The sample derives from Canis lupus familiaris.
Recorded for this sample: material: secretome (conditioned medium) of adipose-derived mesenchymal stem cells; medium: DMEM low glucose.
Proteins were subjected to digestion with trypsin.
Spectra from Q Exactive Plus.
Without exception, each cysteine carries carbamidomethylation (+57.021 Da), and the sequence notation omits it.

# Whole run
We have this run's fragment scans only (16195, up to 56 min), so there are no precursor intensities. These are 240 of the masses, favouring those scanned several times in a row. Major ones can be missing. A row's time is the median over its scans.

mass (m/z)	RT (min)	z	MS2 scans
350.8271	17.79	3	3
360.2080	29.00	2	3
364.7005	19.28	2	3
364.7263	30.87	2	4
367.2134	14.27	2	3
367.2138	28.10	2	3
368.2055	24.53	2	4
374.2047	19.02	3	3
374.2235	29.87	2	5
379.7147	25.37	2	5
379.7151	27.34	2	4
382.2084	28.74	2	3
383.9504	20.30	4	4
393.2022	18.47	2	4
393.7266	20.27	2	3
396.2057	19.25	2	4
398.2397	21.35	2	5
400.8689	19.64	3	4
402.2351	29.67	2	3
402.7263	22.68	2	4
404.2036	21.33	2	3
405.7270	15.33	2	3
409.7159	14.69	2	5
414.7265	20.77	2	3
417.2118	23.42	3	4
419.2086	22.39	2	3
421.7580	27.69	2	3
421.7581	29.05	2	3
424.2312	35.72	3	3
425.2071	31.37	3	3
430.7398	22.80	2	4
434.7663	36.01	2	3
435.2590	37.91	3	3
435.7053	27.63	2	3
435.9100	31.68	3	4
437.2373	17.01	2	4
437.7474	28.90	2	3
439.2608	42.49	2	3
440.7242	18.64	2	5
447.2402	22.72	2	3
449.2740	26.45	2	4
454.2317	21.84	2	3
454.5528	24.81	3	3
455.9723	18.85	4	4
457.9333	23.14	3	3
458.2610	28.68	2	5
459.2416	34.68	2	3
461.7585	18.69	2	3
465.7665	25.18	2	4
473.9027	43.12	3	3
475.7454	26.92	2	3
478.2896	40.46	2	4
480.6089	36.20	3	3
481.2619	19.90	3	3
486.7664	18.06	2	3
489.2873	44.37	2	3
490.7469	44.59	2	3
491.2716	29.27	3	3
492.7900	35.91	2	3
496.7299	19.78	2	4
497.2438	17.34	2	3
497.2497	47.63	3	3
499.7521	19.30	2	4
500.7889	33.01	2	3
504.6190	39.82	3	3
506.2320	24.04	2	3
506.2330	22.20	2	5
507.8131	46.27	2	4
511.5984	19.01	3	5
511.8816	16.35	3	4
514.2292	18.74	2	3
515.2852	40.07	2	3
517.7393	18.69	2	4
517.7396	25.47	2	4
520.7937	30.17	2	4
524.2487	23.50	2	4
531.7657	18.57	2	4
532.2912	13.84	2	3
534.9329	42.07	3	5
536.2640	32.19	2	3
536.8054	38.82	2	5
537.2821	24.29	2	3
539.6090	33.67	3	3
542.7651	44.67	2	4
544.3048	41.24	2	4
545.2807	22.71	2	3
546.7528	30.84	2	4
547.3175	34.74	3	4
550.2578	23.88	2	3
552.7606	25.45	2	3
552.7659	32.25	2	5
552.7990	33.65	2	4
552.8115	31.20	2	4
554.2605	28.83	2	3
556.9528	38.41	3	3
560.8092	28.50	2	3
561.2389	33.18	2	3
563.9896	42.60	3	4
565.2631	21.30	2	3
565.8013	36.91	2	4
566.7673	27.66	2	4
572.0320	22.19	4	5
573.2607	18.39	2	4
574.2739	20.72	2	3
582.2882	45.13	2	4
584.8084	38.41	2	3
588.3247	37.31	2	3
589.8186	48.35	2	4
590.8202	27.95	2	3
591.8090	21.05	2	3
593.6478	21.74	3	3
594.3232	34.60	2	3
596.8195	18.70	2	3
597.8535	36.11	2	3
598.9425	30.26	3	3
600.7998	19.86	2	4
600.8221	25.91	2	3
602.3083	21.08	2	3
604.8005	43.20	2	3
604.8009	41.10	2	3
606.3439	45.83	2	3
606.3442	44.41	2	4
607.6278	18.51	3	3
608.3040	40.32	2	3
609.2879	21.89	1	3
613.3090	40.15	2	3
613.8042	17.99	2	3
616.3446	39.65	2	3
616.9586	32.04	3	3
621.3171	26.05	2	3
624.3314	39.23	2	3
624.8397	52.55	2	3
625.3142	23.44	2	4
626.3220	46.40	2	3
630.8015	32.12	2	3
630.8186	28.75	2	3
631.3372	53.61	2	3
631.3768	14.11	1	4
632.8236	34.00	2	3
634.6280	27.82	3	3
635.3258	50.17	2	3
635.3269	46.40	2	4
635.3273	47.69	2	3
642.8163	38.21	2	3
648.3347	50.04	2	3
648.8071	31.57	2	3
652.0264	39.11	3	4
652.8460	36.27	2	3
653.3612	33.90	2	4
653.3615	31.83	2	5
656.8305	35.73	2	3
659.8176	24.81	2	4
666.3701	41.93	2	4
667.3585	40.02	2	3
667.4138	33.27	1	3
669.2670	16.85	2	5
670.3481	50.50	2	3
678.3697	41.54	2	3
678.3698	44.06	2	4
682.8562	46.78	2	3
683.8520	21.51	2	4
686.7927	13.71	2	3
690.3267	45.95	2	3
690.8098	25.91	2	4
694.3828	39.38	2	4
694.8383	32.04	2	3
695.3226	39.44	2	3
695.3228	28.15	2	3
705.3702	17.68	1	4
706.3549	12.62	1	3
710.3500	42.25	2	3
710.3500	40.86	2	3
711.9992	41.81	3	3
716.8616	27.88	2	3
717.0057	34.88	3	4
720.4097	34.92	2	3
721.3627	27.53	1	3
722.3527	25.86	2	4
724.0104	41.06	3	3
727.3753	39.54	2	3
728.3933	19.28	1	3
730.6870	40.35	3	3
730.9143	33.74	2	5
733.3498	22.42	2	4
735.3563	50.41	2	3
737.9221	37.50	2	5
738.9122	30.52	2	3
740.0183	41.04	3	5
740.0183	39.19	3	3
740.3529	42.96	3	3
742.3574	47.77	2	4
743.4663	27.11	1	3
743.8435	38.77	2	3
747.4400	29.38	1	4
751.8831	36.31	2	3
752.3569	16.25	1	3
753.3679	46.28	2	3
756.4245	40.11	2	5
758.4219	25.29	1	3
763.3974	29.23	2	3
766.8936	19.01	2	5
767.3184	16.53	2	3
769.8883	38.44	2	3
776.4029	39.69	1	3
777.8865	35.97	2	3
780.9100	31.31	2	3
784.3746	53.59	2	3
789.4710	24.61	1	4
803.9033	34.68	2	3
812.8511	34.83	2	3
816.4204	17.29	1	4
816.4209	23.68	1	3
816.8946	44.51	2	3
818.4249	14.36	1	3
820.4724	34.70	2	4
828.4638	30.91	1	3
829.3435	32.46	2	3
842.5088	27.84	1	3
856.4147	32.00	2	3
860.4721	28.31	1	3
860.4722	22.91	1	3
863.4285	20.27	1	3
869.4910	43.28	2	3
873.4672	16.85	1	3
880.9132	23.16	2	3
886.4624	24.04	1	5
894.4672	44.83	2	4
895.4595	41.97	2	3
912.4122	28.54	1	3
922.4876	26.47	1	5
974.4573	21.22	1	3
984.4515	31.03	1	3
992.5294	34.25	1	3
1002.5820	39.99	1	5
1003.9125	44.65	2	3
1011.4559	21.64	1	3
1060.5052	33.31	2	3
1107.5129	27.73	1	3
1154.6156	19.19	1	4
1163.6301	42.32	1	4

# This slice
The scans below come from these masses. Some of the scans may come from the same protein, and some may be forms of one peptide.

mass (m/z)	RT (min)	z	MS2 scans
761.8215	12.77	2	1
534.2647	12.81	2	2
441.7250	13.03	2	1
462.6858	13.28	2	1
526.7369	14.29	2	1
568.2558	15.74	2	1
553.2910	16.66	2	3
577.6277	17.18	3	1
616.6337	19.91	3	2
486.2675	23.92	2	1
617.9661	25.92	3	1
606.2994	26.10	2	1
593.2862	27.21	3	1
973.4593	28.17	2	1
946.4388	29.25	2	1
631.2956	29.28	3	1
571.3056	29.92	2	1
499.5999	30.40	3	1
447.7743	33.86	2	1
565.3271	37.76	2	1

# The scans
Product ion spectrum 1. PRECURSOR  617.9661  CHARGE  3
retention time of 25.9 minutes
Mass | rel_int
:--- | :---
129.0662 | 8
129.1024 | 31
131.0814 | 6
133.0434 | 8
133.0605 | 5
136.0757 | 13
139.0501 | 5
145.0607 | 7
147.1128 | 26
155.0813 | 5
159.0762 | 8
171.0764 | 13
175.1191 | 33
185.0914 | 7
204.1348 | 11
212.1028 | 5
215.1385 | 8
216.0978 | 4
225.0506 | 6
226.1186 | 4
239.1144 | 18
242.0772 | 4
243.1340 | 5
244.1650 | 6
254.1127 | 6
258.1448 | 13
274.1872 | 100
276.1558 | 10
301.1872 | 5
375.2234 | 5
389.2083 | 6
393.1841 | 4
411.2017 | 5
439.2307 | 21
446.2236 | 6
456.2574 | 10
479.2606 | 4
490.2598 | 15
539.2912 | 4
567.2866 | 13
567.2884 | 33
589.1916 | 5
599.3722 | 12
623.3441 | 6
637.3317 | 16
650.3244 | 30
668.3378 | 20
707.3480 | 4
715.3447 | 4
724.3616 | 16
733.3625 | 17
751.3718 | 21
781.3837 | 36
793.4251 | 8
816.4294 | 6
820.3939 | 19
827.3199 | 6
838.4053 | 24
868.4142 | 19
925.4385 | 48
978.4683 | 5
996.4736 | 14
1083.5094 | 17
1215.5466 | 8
ID: HASLQTTSTGSGSFTDVR
Confidence in the match: 75%
Also possible: another sequence or form [25%]
Assigned peaks: 175.1191 [y1 +R]; 274.1872 [y2 +V]; 389.2083 [y3 +D]; 490.2598 [y4 +T]; 637.3317 [y5 +F]; 724.3616 [y6 +S]; 781.3837 [y7 +G]; 868.4142 [y8 +S]; 925.4385 [y9 +G]; 1215.5466 [b13]

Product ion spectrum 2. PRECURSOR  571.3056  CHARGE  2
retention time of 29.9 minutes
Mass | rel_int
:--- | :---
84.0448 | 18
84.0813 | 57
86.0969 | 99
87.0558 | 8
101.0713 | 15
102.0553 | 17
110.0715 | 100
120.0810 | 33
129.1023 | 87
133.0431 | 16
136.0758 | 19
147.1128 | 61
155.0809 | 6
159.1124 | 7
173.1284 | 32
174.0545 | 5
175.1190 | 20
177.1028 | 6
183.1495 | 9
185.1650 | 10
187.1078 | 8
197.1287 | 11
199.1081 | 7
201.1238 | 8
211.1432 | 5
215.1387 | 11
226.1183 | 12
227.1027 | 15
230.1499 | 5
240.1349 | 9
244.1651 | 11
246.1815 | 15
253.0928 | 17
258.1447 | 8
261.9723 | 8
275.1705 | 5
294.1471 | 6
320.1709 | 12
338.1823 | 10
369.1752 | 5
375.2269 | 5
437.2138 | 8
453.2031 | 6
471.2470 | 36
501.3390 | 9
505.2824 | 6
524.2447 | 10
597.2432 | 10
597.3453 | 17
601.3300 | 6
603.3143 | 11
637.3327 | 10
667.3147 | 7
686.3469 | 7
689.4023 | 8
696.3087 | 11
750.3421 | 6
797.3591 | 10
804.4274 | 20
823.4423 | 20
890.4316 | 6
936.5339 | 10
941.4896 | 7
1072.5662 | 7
ID: SLHDALCVVK
Confidence in the match: 99%
Assigned peaks: 147.1128 [y1 +K]; 246.1815 [y2 +V]; 505.2824 [y4 +CV]; 689.4023 [y6 +AL]; 804.4274 [y7 +D]; 941.4896 [y8 +H]; 471.2470 [y8(2+)]; 201.1238 [b2 +SL]; 338.1823 [b3 +H]; 453.2031 [b4 +D]; 524.2447 [b5 +A]; 637.3327 [b6 +L]; 797.3591 [b7 +C]; 129.1023 [y1-18]; 601.3300 [y5-17]; 320.1709 [b3-18]; 173.1284 [a2]; 253.0928 [HD internal]; 437.2138 [LHDA internal]; 84.0813 [immonium K-17]; 86.0969 [immonium L/I]; 110.0715 [immonium H]; 133.0431 [immonium C(cam)]

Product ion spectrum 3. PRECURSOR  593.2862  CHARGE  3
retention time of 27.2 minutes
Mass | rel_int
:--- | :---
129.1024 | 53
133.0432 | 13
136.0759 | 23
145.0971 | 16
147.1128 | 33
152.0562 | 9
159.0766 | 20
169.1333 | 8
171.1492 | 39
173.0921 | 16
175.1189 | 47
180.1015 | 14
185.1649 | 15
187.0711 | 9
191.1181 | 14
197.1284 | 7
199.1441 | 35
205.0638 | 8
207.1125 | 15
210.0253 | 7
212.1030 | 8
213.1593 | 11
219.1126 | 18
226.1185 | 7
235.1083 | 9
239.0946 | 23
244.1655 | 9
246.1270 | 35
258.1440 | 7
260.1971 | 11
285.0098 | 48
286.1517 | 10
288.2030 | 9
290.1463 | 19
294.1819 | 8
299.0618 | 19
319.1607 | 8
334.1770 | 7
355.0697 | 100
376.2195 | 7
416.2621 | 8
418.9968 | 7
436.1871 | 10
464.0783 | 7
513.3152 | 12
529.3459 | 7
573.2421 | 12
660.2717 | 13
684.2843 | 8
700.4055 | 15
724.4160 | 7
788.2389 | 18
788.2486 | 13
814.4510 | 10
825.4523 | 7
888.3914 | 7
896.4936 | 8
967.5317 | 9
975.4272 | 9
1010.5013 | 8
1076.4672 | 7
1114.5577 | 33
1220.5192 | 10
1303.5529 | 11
ID: VVVLM(ox)GSTSDLSHCEK
Confidence in the match: 99%
Assigned peaks: 147.1128 [y1 +K]; 436.1871 [y3 +CE]; 573.2421 [y4 +H]; 660.2717 [y5 +S]; 888.3914 [y7 +DL]; 975.4272 [y8 +S]; 1076.4672 [y9 +T]; 1220.5192 [y11 +GS]; 684.2843 [y12(2+) +M(ox)]; 199.1441 [b2 +VV]; 129.1024 [y1-18]; 258.1440 [y2-18]; 1303.5529 [y12-64]; 171.1492 [a2]; 133.0432 [immonium C(cam)]

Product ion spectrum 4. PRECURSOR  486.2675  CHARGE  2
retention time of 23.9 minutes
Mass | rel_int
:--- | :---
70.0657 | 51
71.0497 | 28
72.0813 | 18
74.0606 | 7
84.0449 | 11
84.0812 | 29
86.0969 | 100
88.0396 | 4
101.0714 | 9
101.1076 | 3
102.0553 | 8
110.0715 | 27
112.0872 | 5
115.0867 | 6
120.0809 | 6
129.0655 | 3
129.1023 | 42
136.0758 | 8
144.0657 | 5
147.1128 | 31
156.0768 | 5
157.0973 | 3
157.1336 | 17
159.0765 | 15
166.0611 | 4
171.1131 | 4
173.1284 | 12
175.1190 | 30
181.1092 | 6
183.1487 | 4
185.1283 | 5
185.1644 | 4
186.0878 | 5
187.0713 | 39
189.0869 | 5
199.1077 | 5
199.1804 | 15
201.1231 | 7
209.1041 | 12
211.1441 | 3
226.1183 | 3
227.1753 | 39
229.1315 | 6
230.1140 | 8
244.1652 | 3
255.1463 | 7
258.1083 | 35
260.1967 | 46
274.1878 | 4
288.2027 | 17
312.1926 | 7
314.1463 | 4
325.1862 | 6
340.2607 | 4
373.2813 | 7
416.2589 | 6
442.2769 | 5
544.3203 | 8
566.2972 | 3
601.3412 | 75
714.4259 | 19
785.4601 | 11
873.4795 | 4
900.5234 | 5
ID: ADALGQQLR
Confidence in the match: 99%
Assigned peaks: 175.1190 [y1 +R]; 288.2027 [y2 +L]; 416.2589 [y3 +Q]; 544.3203 [y4 +Q]; 601.3412 [y5 +G]; 714.4259 [y6 +L]; 785.4601 [y7 +A]; 187.0713 [b2 +AD]; 258.1083 [b3 +A]; 159.0765 [a2]; 230.1140 [a3]; 314.1463 [GQQ internal]; 84.0449 [immonium Q-17]; 86.0969 [immonium L/I]; 88.0396 [immonium D]; 101.0714 [immonium Q]; 112.0872 [immonium R-17]

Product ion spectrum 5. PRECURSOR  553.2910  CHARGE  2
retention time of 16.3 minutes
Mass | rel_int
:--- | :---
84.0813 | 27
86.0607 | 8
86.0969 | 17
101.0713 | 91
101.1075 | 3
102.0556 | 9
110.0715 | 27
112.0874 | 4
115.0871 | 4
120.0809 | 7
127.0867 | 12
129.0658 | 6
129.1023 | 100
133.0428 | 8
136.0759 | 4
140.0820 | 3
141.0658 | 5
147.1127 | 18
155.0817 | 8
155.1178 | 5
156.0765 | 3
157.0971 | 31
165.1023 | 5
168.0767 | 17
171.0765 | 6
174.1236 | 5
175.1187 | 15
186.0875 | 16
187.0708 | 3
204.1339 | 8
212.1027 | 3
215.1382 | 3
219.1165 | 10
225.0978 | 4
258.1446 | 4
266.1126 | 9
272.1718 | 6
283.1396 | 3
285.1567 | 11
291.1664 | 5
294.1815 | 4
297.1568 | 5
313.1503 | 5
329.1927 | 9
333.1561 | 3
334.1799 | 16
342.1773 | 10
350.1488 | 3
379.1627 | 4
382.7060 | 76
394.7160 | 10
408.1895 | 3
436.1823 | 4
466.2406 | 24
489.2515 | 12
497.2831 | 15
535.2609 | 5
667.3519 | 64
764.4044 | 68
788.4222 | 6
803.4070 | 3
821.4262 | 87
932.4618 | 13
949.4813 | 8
ID: not identified

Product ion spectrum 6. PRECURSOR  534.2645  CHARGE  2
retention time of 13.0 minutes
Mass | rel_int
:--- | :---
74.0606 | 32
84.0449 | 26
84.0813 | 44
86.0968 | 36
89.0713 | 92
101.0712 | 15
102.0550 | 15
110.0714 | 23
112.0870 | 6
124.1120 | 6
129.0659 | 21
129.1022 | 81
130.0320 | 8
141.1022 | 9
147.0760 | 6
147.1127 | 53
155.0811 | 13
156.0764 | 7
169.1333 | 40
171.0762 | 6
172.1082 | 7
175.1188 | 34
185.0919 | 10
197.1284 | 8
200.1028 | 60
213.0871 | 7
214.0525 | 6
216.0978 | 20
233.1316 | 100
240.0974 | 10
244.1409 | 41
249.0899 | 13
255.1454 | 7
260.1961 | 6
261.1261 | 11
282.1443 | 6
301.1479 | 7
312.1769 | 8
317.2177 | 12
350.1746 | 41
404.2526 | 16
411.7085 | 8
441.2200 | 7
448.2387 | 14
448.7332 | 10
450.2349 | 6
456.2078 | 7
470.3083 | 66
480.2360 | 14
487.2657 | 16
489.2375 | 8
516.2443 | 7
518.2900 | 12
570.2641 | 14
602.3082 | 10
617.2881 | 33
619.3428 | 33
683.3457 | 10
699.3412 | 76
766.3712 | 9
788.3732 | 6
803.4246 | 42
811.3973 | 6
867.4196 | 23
ID: AQTM(ox)TNSGIK as its M+1 isotope
Confidence in the match: 99%
Assigned peaks: 147.1127 [y1 +K]; 260.1961 [y2 +I]; 317.2177 [y3 +G]; 404.2526 [y4 +S]; 518.2900 [y5 +N]; 619.3428 [y6 +T]; 766.3712 [y7 +M(ox)]; 867.4196 [y8 +T]; 200.1028 [b2 +AQ]; 301.1479 [b3 +T]; 129.1022 [y1-18]; 602.3082 [y6-17]; 803.4246 [y8-64]; 489.2375 [y9-18(2+)]; 172.1082 [a2]; 74.0606 [immonium T]; 84.0449 [immonium Q-17]; 84.0813 [immonium K-17]; 86.0968 [immonium L/I]; 101.0712 [immonium Q]

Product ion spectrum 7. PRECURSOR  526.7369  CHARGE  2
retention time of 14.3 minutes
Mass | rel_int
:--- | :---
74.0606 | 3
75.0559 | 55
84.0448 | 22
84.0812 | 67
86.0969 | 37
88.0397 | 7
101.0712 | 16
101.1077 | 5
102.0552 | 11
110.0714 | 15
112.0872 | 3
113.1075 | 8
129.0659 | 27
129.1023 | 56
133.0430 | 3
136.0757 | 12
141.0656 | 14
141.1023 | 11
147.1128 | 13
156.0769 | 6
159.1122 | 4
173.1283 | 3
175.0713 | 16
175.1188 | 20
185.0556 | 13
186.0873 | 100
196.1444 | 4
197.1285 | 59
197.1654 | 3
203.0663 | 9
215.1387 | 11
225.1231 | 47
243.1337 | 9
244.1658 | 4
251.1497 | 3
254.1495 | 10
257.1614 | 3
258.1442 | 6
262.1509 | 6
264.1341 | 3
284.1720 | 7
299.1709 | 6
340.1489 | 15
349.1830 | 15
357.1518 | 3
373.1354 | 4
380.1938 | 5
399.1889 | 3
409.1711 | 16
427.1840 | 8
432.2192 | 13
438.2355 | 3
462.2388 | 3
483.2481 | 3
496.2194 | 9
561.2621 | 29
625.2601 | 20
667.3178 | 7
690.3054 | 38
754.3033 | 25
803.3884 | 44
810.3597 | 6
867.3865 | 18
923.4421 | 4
ID: GQLEEM(ox)SSR
Confidence in the match: 99%
Assigned peaks: 175.1188 [y1 +R]; 262.1509 [y2 +S]; 349.1830 [y3 +S]; 496.2194 [y4 +M(ox)]; 625.2601 [y5 +E]; 754.3033 [y6 +E]; 867.3865 [y7 +L]; 186.0873 [b2 +GQ]; 299.1709 [b3 +L]; 432.2192 [y4-64]; 561.2621 [y5-64]; 690.3054 [y6-64]; 803.3884 [y7-64]; 84.0448 [immonium E-18]; 86.0969 [immonium L/I]; 101.0712 [immonium Q]; 102.0552 [immonium E]; 112.0872 [immonium R-17]

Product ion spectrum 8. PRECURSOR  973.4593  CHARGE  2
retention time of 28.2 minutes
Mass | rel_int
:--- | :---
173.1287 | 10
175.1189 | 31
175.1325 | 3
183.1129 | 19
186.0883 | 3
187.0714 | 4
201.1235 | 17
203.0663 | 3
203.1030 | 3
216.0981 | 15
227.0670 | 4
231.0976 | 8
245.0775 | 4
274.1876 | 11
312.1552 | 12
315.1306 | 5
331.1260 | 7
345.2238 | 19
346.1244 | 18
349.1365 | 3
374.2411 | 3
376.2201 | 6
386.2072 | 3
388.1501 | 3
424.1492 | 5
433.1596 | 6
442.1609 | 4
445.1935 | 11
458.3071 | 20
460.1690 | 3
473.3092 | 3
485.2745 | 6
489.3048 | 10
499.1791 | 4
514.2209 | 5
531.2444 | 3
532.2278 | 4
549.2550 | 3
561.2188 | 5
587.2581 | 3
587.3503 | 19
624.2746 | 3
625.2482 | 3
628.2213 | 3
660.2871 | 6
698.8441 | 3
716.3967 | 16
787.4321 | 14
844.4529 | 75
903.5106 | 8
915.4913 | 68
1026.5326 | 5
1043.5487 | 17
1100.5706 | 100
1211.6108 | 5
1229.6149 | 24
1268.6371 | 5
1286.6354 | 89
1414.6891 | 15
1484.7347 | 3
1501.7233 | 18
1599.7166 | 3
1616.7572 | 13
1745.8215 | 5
ID: VTEDSQGEGQAGAEELAVR
Confidence in the match: 99%
Assigned peaks: 175.1189 [y1 +R]; 274.1876 [y2 +V]; 345.2238 [y3 +A]; 458.3071 [y4 +L]; 587.3503 [y5 +E]; 716.3967 [y6 +E]; 787.4321 [y7 +A]; 844.4529 [y8 +G]; 915.4913 [y9 +A]; 1043.5487 [y10 +Q]; 1100.5706 [y11 +G]; 1229.6149 [y12 +E]; 1286.6354 [y13 +G]; 1414.6891 [y14 +Q]; 1501.7233 [y15 +S]; 1616.7572 [y16 +D]; 201.1235 [b2 +VT]; 445.1935 [b4 +ED]; 532.2278 [b5 +S]; 660.2871 [b6 +Q]; 1211.6108 [y12-18]; 698.8441 [y14-18(2+)]; 1599.7166 [y16-17]; 183.1129 [b2-18]; 312.1552 [b3-18]; 173.1287 [a2]; 186.0883 [QG internal]; 187.0714 [GE internal]; 203.0663 [DS internal]; 203.1030 [TE-28 internal]; 216.0981 [SQ internal]; 227.0670 [ED-18 internal]; 231.0976 [TE internal]; 245.0775 [ED internal]; 315.1306 [QGE internal]; 331.1260 [DSQ internal]; 346.1244 [TED internal]; 433.1596 [TEDS internal]; 460.1690 [EDSQ internal]

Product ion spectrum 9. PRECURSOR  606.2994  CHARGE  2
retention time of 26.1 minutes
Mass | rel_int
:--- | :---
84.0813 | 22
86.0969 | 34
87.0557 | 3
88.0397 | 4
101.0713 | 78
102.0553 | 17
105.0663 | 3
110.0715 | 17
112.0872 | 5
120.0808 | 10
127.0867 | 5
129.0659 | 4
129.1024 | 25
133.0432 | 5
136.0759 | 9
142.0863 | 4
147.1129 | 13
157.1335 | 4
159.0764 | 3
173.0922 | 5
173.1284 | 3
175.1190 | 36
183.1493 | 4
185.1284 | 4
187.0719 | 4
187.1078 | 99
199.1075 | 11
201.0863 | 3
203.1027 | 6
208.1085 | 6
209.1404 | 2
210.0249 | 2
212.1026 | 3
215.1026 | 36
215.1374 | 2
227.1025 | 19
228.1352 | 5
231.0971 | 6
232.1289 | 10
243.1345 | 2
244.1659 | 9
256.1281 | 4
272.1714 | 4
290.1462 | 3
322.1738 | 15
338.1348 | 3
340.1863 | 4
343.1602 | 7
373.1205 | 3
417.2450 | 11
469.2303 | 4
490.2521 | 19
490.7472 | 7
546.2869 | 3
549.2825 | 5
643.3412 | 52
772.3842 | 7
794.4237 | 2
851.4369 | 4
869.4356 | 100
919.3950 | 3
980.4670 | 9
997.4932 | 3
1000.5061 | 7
ID: DVQPEPELER
Confidence in the match: 99%
Assigned peaks: 175.1190 [y1 +R]; 417.2450 [y3 +LE]; 546.2869 [y4 +E]; 643.3412 [y5 +P]; 322.1738 [y5(2+)]; 772.3842 [y6 +E]; 869.4356 [y7 +P]; 997.4932 [y8 +Q]; 215.1026 [b2 +DV]; 343.1602 [b3 +Q]; 980.4670 [y8-17]; 88.0397 [a1]; 187.1078 [a2]; 199.1075 [PE-28 internal]; 215.1374 [EL-28 internal]; 227.1025 [PE internal]; 228.1352 [VQ internal]; 243.1345 [EL internal]; 340.1863 [PEL internal]; 469.2303 [EPEL internal]; 86.0969 [immonium L/I]; 101.0713 [immonium Q]; 102.0553 [immonium E]; 112.0872 [immonium R-17]

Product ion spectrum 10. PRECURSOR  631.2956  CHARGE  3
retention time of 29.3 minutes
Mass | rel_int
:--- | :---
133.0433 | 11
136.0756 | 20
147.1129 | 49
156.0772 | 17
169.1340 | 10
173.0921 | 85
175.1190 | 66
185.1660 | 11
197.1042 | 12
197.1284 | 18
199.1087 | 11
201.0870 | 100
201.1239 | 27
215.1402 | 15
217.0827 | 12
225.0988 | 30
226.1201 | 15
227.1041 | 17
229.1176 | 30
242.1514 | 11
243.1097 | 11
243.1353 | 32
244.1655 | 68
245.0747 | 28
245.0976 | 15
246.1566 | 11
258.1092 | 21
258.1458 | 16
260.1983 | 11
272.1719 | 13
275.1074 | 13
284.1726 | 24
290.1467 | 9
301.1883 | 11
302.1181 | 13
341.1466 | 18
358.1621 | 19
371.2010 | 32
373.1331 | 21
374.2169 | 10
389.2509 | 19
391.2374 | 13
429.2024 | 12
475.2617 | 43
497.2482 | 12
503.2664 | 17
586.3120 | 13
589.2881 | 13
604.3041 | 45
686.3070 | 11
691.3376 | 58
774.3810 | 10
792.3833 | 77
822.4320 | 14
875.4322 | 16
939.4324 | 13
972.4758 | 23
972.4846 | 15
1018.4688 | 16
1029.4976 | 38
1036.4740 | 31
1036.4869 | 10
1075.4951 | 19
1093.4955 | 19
ID: AELDEQLGPM(ox)TSETQAR
Confidence in the match: 99%
Assigned peaks: 175.1190 [y1 +R]; 246.1566 [y2 +A]; 374.2169 [y3 +Q]; 475.2617 [y4 +T]; 604.3041 [y5 +E]; 691.3376 [y6 +S]; 792.3833 [y7 +T]; 939.4324 [y8 +M(ox)]; 1036.4740 [y9 +P]; 1093.4955 [y10 +G]; 201.0870 [b2 +AE]; 429.2024 [b4 +LD]; 686.3070 [b6 +EQ]; 774.3810 [y7-18]; 972.4758 [y9-64]; 1018.4688 [y9-18]; 1029.4976 [y10-64]; 1075.4951 [y10-18]; 173.0921 [a2]; 201.1239 [LD-28 internal]; 215.1402 [EL-28 internal]; 217.0827 [SE internal]; 229.1176 [LD internal]; 242.1514 [QL internal]; 243.1353 [EL internal]; 245.0747 [DE internal]; 245.0976 [PM(ox) internal]; 258.1092 [EQ internal]; 302.1181 [GPM(ox) internal]; 358.1621 [ELD internal]; 373.1331 [DEQ internal]

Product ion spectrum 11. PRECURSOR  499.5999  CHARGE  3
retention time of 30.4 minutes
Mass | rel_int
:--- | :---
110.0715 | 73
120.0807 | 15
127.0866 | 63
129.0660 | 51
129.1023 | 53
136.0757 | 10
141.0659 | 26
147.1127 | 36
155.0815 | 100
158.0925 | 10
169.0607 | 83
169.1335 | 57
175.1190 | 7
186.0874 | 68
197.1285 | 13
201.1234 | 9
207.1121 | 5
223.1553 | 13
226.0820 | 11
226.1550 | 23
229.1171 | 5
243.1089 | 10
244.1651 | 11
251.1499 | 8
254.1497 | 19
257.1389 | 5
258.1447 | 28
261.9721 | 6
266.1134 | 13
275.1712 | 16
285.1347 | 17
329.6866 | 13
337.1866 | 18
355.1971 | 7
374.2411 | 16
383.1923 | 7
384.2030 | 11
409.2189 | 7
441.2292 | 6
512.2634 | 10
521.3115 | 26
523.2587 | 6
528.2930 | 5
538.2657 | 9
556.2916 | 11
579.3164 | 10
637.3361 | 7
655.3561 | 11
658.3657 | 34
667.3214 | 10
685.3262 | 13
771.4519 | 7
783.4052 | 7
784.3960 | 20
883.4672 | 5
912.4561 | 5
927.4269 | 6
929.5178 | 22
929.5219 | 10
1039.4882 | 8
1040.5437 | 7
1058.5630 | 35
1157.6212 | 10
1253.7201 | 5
ID: GQGPVEGTIHFVQK
Confidence in the match: 99%
Assigned peaks: 147.1127 [y1 +K]; 275.1712 [y2 +Q]; 374.2411 [y3 +V]; 521.3115 [y4 +F]; 658.3657 [y5 +H]; 329.6866 [y5(2+)]; 771.4519 [y6 +I]; 929.5219 [y8 +GT]; 1058.5630 [y9 +E]; 1157.6212 [y10 +V]; 579.3164 [y10(2+)]; 186.0874 [b2 +GQ]; 243.1089 [b3 +G]; 129.1023 [y1-18]; 258.1447 [y2-17]; 1040.5437 [y9-18]; 169.0607 [b2-17]; 226.0820 [b3-17]; 158.0925 [a2]; 127.0866 [GP-28 internal]; 155.0815 [GP internal]; 169.1335 [PV-28 internal]; 197.1285 [PV internal]; 201.1234 [VE-28 internal]; 223.1553 [IH-28 internal]; 229.1171 [VE internal]; 251.1499 [IH internal]; 254.1497 [GPV internal]; 257.1389 [HF-28 internal]; 285.1347 [HF internal]; 383.1923 [GPVE internal]; 384.2030 [HFV internal]; 409.2189 [GTIH internal]; 512.2634 [HFVQ internal]; 110.0715 [immonium H]; 120.0807 [immonium F]

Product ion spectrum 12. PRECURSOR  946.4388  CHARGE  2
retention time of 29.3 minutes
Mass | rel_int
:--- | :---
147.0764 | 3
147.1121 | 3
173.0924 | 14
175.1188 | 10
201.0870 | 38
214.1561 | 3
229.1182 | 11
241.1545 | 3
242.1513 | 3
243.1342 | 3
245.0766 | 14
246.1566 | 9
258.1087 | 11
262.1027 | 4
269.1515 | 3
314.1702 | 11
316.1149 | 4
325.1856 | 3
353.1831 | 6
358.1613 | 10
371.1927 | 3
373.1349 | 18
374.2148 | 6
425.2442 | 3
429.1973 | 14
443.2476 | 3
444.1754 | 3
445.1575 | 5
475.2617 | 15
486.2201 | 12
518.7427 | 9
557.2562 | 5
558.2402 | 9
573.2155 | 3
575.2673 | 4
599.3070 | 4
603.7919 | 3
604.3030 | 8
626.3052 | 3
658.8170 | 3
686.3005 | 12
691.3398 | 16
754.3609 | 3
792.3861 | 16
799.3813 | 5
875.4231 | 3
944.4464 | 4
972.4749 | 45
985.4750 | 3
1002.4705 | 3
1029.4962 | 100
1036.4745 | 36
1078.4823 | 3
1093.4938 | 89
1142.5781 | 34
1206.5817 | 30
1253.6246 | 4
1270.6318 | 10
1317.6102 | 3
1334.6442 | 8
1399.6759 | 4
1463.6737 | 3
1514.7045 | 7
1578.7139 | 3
The same neutral mass as scan 10, at another charge and at about the same time. Recurring here: that scan's y2, y3, y4, y5, y6, y7, y9 and y10.
ID: AELDEQLGPM(ox)TSETQAR
Confidence in the match: 99%
Assigned peaks: 175.1188 [y1 +R]; 246.1566 [y2 +A]; 374.2148 [y3 +Q]; 475.2617 [y4 +T]; 604.3030 [y5 +E]; 691.3398 [y6 +S]; 792.3861 [y7 +T]; 1036.4745 [y9 +PM(ox)]; 518.7427 [y9(2+)]; 1093.4938 [y10 +G]; 1206.5817 [y11 +L]; 603.7919 [y11(2+)]; 1334.6442 [y12 +Q]; 1463.6737 [y13 +E]; 1578.7139 [y14 +D]; 201.0870 [b2 +AE]; 314.1702 [b3 +L]; 429.1973 [b4 +D]; 558.2402 [b5 +E]; 686.3005 [b6 +Q]; 799.3813 [b7 +L]; 875.4231 [y8-64]; 972.4749 [y9-64]; 1029.4962 [y10-64]; 1142.5781 [y11-64]; 1270.6318 [y12-64]; 1317.6102 [y12-17]; 658.8170 [y12-18(2+)]; 1399.6759 [y13-64]; 1514.7045 [y14-64]; 173.0924 [a2]; 214.1561 [QL-28 internal]; 229.1182 [LD internal]; 242.1513 [QL internal]; 243.1342 [EL internal]; 245.0766 [DE internal]; 258.1087 [EQ internal]; 353.1831 [EQL-18 internal]; 358.1613 [ELD internal]; 371.1927 [EQL internal]; 373.1349 [DEQ internal]; 486.2201 [LDEQ internal]

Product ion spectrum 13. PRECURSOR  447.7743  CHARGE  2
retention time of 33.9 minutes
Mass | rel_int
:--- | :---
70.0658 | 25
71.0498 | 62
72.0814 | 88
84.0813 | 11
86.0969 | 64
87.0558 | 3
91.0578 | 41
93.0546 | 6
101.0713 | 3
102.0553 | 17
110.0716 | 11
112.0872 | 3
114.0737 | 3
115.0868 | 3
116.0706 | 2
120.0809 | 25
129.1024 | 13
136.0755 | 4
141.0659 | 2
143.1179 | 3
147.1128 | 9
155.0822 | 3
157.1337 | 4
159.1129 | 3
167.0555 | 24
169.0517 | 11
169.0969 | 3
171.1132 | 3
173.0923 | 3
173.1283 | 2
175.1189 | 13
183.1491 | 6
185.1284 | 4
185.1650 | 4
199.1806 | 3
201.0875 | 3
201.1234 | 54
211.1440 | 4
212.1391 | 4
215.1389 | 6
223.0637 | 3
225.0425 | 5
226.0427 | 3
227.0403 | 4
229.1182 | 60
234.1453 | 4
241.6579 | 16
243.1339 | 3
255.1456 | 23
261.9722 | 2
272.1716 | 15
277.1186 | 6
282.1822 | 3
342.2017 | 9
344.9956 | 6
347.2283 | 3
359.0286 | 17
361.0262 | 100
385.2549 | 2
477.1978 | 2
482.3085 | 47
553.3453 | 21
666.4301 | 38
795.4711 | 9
ID: VELAPLPR
Confidence in the match: 99%
Assigned peaks: 175.1189 [y1 +R]; 272.1716 [y2 +P]; 385.2549 [y3 +L]; 482.3085 [y4 +P]; 241.6579 [y4(2+)]; 553.3453 [y5 +A]; 666.4301 [y6 +L]; 795.4711 [y7 +E]; 229.1182 [b2 +VE]; 342.2017 [b3 +L]; 255.1456 [y2-17]; 201.1234 [a2]; 157.1337 [LA-28 internal]; 169.0969 [AP internal]; 183.1491 [PL-28 internal]; 185.1284 [LA internal]; 211.1440 [PL internal]; 215.1389 [EL-28 internal]; 243.1339 [EL internal]; 282.1822 [LAP internal]; 70.0658 [immonium P]; 72.0814 [immonium V]; 86.0969 [immonium L/I]; 102.0553 [immonium E]; 112.0872 [immonium R-17]

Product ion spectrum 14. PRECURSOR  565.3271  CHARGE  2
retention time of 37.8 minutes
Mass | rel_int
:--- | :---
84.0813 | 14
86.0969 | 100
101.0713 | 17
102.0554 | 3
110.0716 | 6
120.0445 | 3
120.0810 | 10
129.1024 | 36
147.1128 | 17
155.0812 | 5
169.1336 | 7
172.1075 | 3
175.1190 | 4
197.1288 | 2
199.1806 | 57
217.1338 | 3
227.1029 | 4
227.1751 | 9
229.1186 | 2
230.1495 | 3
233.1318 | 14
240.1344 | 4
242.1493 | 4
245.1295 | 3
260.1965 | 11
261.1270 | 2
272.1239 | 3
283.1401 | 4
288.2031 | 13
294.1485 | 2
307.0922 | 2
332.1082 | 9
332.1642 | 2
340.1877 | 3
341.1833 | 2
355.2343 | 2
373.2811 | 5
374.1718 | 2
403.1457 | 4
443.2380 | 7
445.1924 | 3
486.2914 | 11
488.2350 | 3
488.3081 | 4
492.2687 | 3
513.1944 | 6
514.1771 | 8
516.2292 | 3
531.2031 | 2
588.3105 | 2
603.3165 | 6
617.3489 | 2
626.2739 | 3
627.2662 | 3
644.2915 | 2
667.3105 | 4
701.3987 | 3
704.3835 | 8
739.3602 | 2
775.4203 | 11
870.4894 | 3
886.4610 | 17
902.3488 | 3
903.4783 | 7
ID: LIQASEDLLK
Confidence in the match: 99%
Assigned peaks: 147.1128 [y1 +K]; 260.1965 [y2 +L]; 373.2811 [y3 +L]; 488.3081 [y4 +D]; 617.3489 [y5 +E]; 704.3835 [y6 +S]; 775.4203 [y7 +A]; 903.4783 [y8 +Q]; 227.1751 [b2 +LI]; 355.2343 [b3 +Q]; 129.1024 [y1-18]; 443.2380 [y8-18(2+)]; 739.3602 [b7-18]; 199.1806 [a2]; 229.1186 [DL internal]; 242.1493 [IQ internal]; 332.1082 [SED internal]; 403.1457 [ASED internal]; 445.1924 [SEDL internal]; 84.0813 [immonium K-17]; 86.0969 [immonium L/I]; 101.0713 [immonium Q]; 102.0554 [immonium E]

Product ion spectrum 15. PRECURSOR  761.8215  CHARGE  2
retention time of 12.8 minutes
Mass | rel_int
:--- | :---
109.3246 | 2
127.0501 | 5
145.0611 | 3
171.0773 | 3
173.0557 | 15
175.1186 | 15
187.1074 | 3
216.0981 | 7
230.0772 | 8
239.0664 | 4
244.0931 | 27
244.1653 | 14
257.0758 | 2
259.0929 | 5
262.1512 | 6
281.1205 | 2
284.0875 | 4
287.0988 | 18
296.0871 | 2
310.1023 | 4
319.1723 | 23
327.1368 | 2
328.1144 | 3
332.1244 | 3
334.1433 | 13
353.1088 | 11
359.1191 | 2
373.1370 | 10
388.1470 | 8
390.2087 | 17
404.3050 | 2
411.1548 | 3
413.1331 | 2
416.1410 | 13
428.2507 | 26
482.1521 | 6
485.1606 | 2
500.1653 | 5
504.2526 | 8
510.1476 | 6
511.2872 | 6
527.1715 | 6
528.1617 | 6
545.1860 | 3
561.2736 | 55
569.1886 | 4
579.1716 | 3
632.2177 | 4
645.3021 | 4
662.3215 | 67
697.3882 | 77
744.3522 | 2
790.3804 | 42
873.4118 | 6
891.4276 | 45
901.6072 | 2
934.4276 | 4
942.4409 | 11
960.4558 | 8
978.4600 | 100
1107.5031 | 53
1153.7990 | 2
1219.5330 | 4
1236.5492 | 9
ID: GDNEESTQTGNAGSR
Confidence in the match: 99%
Assigned peaks: 175.1186 [y1 +R]; 262.1512 [y2 +S]; 319.1723 [y3 +G]; 390.2087 [y4 +A]; 504.2526 [y5 +N]; 561.2736 [y6 +G]; 662.3215 [y7 +T]; 790.3804 [y8 +Q]; 891.4276 [y9 +T]; 978.4600 [y10 +S]; 1107.5031 [y11 +E]; 1236.5492 [y12 +E]; 173.0557 [b2 +GD]; 287.0988 [b3 +N]; 416.1410 [b4 +E]; 545.1860 [b5 +E]; 632.2177 [b6 +S]; 873.4118 [y9-18]; 960.4558 [y10-18]; 527.1715 [b5-18]; 528.1617 [b5-17]; 145.0611 [a2]; 388.1470 [a4]; 216.0981 [AGS internal]; 230.0772 [DN internal]; 244.0931 [NE internal]; 259.0929 [EE internal]; 359.1191 [DNE internal]; 373.1370 [NEE internal]

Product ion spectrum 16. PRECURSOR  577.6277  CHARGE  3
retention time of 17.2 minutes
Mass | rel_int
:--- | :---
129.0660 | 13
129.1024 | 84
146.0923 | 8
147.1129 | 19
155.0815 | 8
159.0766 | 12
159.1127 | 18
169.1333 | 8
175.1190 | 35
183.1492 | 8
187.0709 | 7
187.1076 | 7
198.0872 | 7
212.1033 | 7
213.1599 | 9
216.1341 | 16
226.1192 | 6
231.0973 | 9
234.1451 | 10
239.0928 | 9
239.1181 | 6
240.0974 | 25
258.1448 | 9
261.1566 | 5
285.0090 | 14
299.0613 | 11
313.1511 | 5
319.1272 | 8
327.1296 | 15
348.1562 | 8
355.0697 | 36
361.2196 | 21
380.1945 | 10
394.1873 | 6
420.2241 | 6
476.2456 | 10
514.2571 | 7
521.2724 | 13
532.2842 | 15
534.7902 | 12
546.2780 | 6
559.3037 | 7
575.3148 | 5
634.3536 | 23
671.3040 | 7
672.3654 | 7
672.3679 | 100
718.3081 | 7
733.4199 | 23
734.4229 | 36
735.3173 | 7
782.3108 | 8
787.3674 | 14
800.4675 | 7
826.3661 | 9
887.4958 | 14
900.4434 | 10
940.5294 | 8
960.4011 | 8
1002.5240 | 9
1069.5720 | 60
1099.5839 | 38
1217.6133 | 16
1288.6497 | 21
ID: QQSVAGSADSKPVDVSR
Confidence in the match: 99%
Assigned peaks: 175.1190 [y1 +R]; 361.2196 [y3 +VS]; 476.2456 [y4 +D]; 575.3148 [y5 +V]; 672.3679 [y6 +P]; 800.4675 [y7 +K]; 887.4958 [y8 +S]; 1002.5240 [y9 +D]; 1217.6133 [y12 +GSA]; 1288.6497 [y13 +A]; 514.2571 [b5]; 240.0974 [b2-17]; 327.1296 [b3-17]; 826.3661 [b9-18]; 258.1448 [SVA internal]

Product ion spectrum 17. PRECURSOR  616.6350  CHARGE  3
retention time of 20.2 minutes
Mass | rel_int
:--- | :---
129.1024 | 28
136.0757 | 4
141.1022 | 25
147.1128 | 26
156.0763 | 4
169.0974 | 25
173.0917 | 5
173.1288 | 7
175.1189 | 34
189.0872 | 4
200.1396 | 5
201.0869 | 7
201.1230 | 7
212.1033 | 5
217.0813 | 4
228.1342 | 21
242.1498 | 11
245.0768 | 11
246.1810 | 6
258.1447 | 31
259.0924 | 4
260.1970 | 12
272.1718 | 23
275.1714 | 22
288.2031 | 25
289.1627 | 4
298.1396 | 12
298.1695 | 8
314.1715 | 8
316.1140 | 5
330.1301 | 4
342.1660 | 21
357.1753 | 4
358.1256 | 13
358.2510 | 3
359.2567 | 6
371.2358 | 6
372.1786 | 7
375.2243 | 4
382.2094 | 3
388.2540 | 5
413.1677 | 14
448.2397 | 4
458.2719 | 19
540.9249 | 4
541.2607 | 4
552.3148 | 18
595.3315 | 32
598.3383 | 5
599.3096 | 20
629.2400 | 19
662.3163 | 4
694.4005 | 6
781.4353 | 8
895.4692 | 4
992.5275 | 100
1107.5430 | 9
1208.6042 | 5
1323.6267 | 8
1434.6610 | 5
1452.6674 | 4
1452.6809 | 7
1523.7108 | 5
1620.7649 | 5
ID: VQPAEDTDPNSVHSVPR
Confidence in the match: 99%
Assigned peaks: 175.1189 [y1 +R]; 272.1718 [y2 +P]; 371.2358 [y3 +V]; 458.2719 [y4 +S]; 595.3315 [y5 +H]; 298.1695 [y5(2+)]; 694.4005 [y6 +V]; 781.4353 [y7 +S]; 895.4692 [y8 +N]; 448.2397 [y8(2+)]; 992.5275 [y9 +P]; 1107.5430 [y10 +D]; 1208.6042 [y11 +T]; 1323.6267 [y12 +D]; 662.3163 [y12(2+)]; 1452.6674 [y13 +E]; 1523.7108 [y14 +A]; 1620.7649 [y15 +P]; 540.9249 [y15(3+)]; 228.1342 [b2 +VQ]; 289.1627 [y5-18(2+)]; 382.2094 [y7-18(2+)]; 1434.6610 [y13-18]; 200.1396 [a2]; 141.1022 [PA-28 internal]; 169.0974 [PA internal]; 173.0917 [AE-28 internal]; 189.0872 [DT-28 internal]; 201.0869 [AE internal]; 212.1033 [PN internal]; 217.0813 [DT internal]; 245.0768 [ED internal]; 298.1396 [PAE internal]; 316.1140 [AED internal]; 413.1677 [PAED internal]; 629.2400 [PAEDTD internal]; 541.2607 [y15(3+) iso1]

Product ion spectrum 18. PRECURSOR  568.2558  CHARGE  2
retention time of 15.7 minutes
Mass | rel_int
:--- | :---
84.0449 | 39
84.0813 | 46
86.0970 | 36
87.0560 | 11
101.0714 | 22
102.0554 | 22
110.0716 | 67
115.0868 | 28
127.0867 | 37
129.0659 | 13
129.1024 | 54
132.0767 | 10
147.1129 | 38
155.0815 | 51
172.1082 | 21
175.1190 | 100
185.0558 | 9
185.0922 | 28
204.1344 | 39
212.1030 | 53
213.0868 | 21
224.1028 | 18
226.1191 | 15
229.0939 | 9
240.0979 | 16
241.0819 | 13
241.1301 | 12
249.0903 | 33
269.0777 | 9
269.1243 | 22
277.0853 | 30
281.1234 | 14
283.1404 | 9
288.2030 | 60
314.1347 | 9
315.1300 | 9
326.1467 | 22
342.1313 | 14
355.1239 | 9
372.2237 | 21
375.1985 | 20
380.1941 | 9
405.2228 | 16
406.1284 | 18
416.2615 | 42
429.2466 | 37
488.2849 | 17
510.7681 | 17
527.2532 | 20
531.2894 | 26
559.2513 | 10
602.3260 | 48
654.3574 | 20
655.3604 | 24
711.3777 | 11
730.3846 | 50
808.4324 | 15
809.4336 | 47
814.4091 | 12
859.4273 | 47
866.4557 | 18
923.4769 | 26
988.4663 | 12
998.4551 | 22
ID: M(ox)EEQADQIR
Confidence in the match: 99%
Assigned peaks: 175.1190 [y1 +R]; 288.2030 [y2 +I]; 416.2615 [y3 +Q]; 531.2894 [y4 +D]; 602.3260 [y5 +A]; 730.3846 [y6 +Q]; 859.4273 [y7 +E]; 988.4663 [y8 +E]; 277.0853 [b2 +M(ox)E]; 406.1284 [b3 +E]; 213.0868 [b2-64]; 342.1313 [b3-64]; 249.0903 [a2]; 559.2513 [p-18(2+)]; 315.1300 [QAD internal]; 84.0449 [immonium E-18]; 86.0970 [immonium L/I]; 101.0714 [immonium Q]; 102.0554 [immonium E]

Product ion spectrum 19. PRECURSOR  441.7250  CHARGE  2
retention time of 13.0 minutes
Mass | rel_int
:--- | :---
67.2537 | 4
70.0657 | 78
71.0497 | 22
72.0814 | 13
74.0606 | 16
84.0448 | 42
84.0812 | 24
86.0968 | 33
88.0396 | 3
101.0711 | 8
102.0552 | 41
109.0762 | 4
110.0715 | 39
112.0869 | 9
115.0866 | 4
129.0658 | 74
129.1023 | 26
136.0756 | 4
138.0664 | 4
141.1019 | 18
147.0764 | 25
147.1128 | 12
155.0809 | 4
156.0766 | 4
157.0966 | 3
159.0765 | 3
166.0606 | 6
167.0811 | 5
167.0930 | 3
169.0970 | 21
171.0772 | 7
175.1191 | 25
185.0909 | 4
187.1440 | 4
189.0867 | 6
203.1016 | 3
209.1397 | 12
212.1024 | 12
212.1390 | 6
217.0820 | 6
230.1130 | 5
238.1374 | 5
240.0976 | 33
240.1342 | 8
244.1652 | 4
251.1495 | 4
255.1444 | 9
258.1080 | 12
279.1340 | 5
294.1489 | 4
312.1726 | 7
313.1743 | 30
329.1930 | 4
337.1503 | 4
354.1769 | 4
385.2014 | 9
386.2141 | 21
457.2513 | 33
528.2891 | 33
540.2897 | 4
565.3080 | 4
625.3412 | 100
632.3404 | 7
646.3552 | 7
ID: EQPAAGGPR
Confidence in the match: 99%
Assigned peaks: 175.1191 [y1 +R]; 329.1930 [y3 +GP]; 386.2141 [y4 +G]; 457.2513 [y5 +A]; 528.2891 [y6 +A]; 625.3412 [y7 +P]; 313.1743 [y7(2+)]; 258.1080 [b2 +EQ]; 255.1444 [y2-17]; 240.0976 [b2-18]; 337.1503 [b3-18]; 102.0552 [a1]; 230.1130 [a2]; 129.0658 [AG internal]; 141.1019 [PA-28 internal]; 155.0809 [GP internal]; 169.0970 [PA internal]; 212.1024 [GGP internal]; 240.1342 [PAA internal]; 354.1769 [PAAGG internal]; 70.0657 [immonium P]; 84.0448 [immonium E-18]; 101.0711 [immonium Q]; 112.0869 [immonium R-17]

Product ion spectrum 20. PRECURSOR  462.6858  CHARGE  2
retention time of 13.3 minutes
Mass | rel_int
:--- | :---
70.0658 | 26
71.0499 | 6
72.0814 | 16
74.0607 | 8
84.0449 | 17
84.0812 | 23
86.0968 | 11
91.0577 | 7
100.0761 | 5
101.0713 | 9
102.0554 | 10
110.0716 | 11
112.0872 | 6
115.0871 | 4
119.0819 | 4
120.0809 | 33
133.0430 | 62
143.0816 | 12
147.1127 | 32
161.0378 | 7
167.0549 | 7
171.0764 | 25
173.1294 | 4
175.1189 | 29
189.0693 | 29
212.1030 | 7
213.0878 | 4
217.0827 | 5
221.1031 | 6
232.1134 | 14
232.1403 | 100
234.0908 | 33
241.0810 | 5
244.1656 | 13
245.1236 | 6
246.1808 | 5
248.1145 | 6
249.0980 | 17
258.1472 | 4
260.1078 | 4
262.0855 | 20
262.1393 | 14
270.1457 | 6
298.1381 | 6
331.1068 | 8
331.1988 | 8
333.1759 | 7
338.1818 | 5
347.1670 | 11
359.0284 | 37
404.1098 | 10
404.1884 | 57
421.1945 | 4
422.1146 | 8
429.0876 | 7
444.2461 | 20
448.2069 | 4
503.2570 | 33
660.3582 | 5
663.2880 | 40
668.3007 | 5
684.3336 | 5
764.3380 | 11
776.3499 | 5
ID: CTCSSPGR
Confidence in the match: 95%
Assigned peaks: 175.1189 [y1 +R]; 232.1403 [y2 +G]; 503.2570 [y5 +SSP]; 663.2880 [y6 +C]; 764.3380 [y7 +T]; 262.0855 [b2 +CT]; 422.1146 [b3 +C]; 404.1098 [b3-18]; 133.0430 [a1]; 234.0908 [a2]; 70.0658 [immonium P]; 74.0607 [immonium T]; 112.0872 [immonium R-17]

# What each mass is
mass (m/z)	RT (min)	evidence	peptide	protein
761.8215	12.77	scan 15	GDNEESTQTGNAGSR	SOD1
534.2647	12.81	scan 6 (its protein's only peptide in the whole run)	AQTM(ox)TNSGIK as its M+1 isotope	AIMP1 (rests on one peptide)
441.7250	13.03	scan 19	EQPAAGGPR	FBLN2
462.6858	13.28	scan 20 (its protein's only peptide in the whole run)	CTCSSPGR	ZNF821 (rests on one peptide)
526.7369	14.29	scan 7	GQLEEM(ox)SSR	APOE
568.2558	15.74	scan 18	M(ox)EEQADQIR	APOE
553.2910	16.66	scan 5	unknown	-
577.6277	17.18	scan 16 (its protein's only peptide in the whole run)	QQSVAGSADSKPVDVSR	AIMP1 (rests on one peptide)
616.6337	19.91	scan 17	VQPAEDTDPNSVHSVPR	FBLN2
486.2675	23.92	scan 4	ADALGQQLR	APOE
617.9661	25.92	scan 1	HASLQTTSTGSGSFTDVR (uncertain)	-
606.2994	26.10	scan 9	DVQPEPELER	APOE
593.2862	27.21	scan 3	VVVLM(ox)GSTSDLSHCEK	CRACD
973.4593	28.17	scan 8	VTEDSQGEGQAGAEELAVR	FBLN2
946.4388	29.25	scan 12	AELDEQLGPM(ox)TSETQAR	APOE
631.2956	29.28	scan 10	AELDEQLGPM(ox)TSETQAR	APOE
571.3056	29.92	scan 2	SLHDALCVVK	TCP1
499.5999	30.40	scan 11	GQGPVEGTIHFVQK	SOD1
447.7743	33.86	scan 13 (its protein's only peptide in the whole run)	VELAPLPR	ICAM1 (rests on one peptide)
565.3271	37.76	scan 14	LIQASEDLLK	NME1

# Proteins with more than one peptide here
- Scans 4, 7, 9, 10, 12 and 18: 5 peptides of Apolipoprotein E (APOE, P18649). These scans cover residues 19-28, 100-116, 231-248 and 267-275 of its 323 residues.
- Scans 6 and 16: 2 peptides of Aminoacyl tRNA synthetase complex interacting multifunctional protein 1 (AIMP1, A0A8C0TB88). These scans cover residues 147-163 and 312-321 of its 321 residues.
- Scans 8, 17 and 19: 3 peptides of Fibulin-2 (FBLN2, A0A8I3PEZ3). These scans cover residues 331-358 and 465-481 of its 1281 residues.
- Scans 11 and 15: 2 peptides of Superoxide dismutase [Cu-Zn] (SOD1, Q8WNN6). These scans cover residues 11-24 and 129-143 of its 153 residues.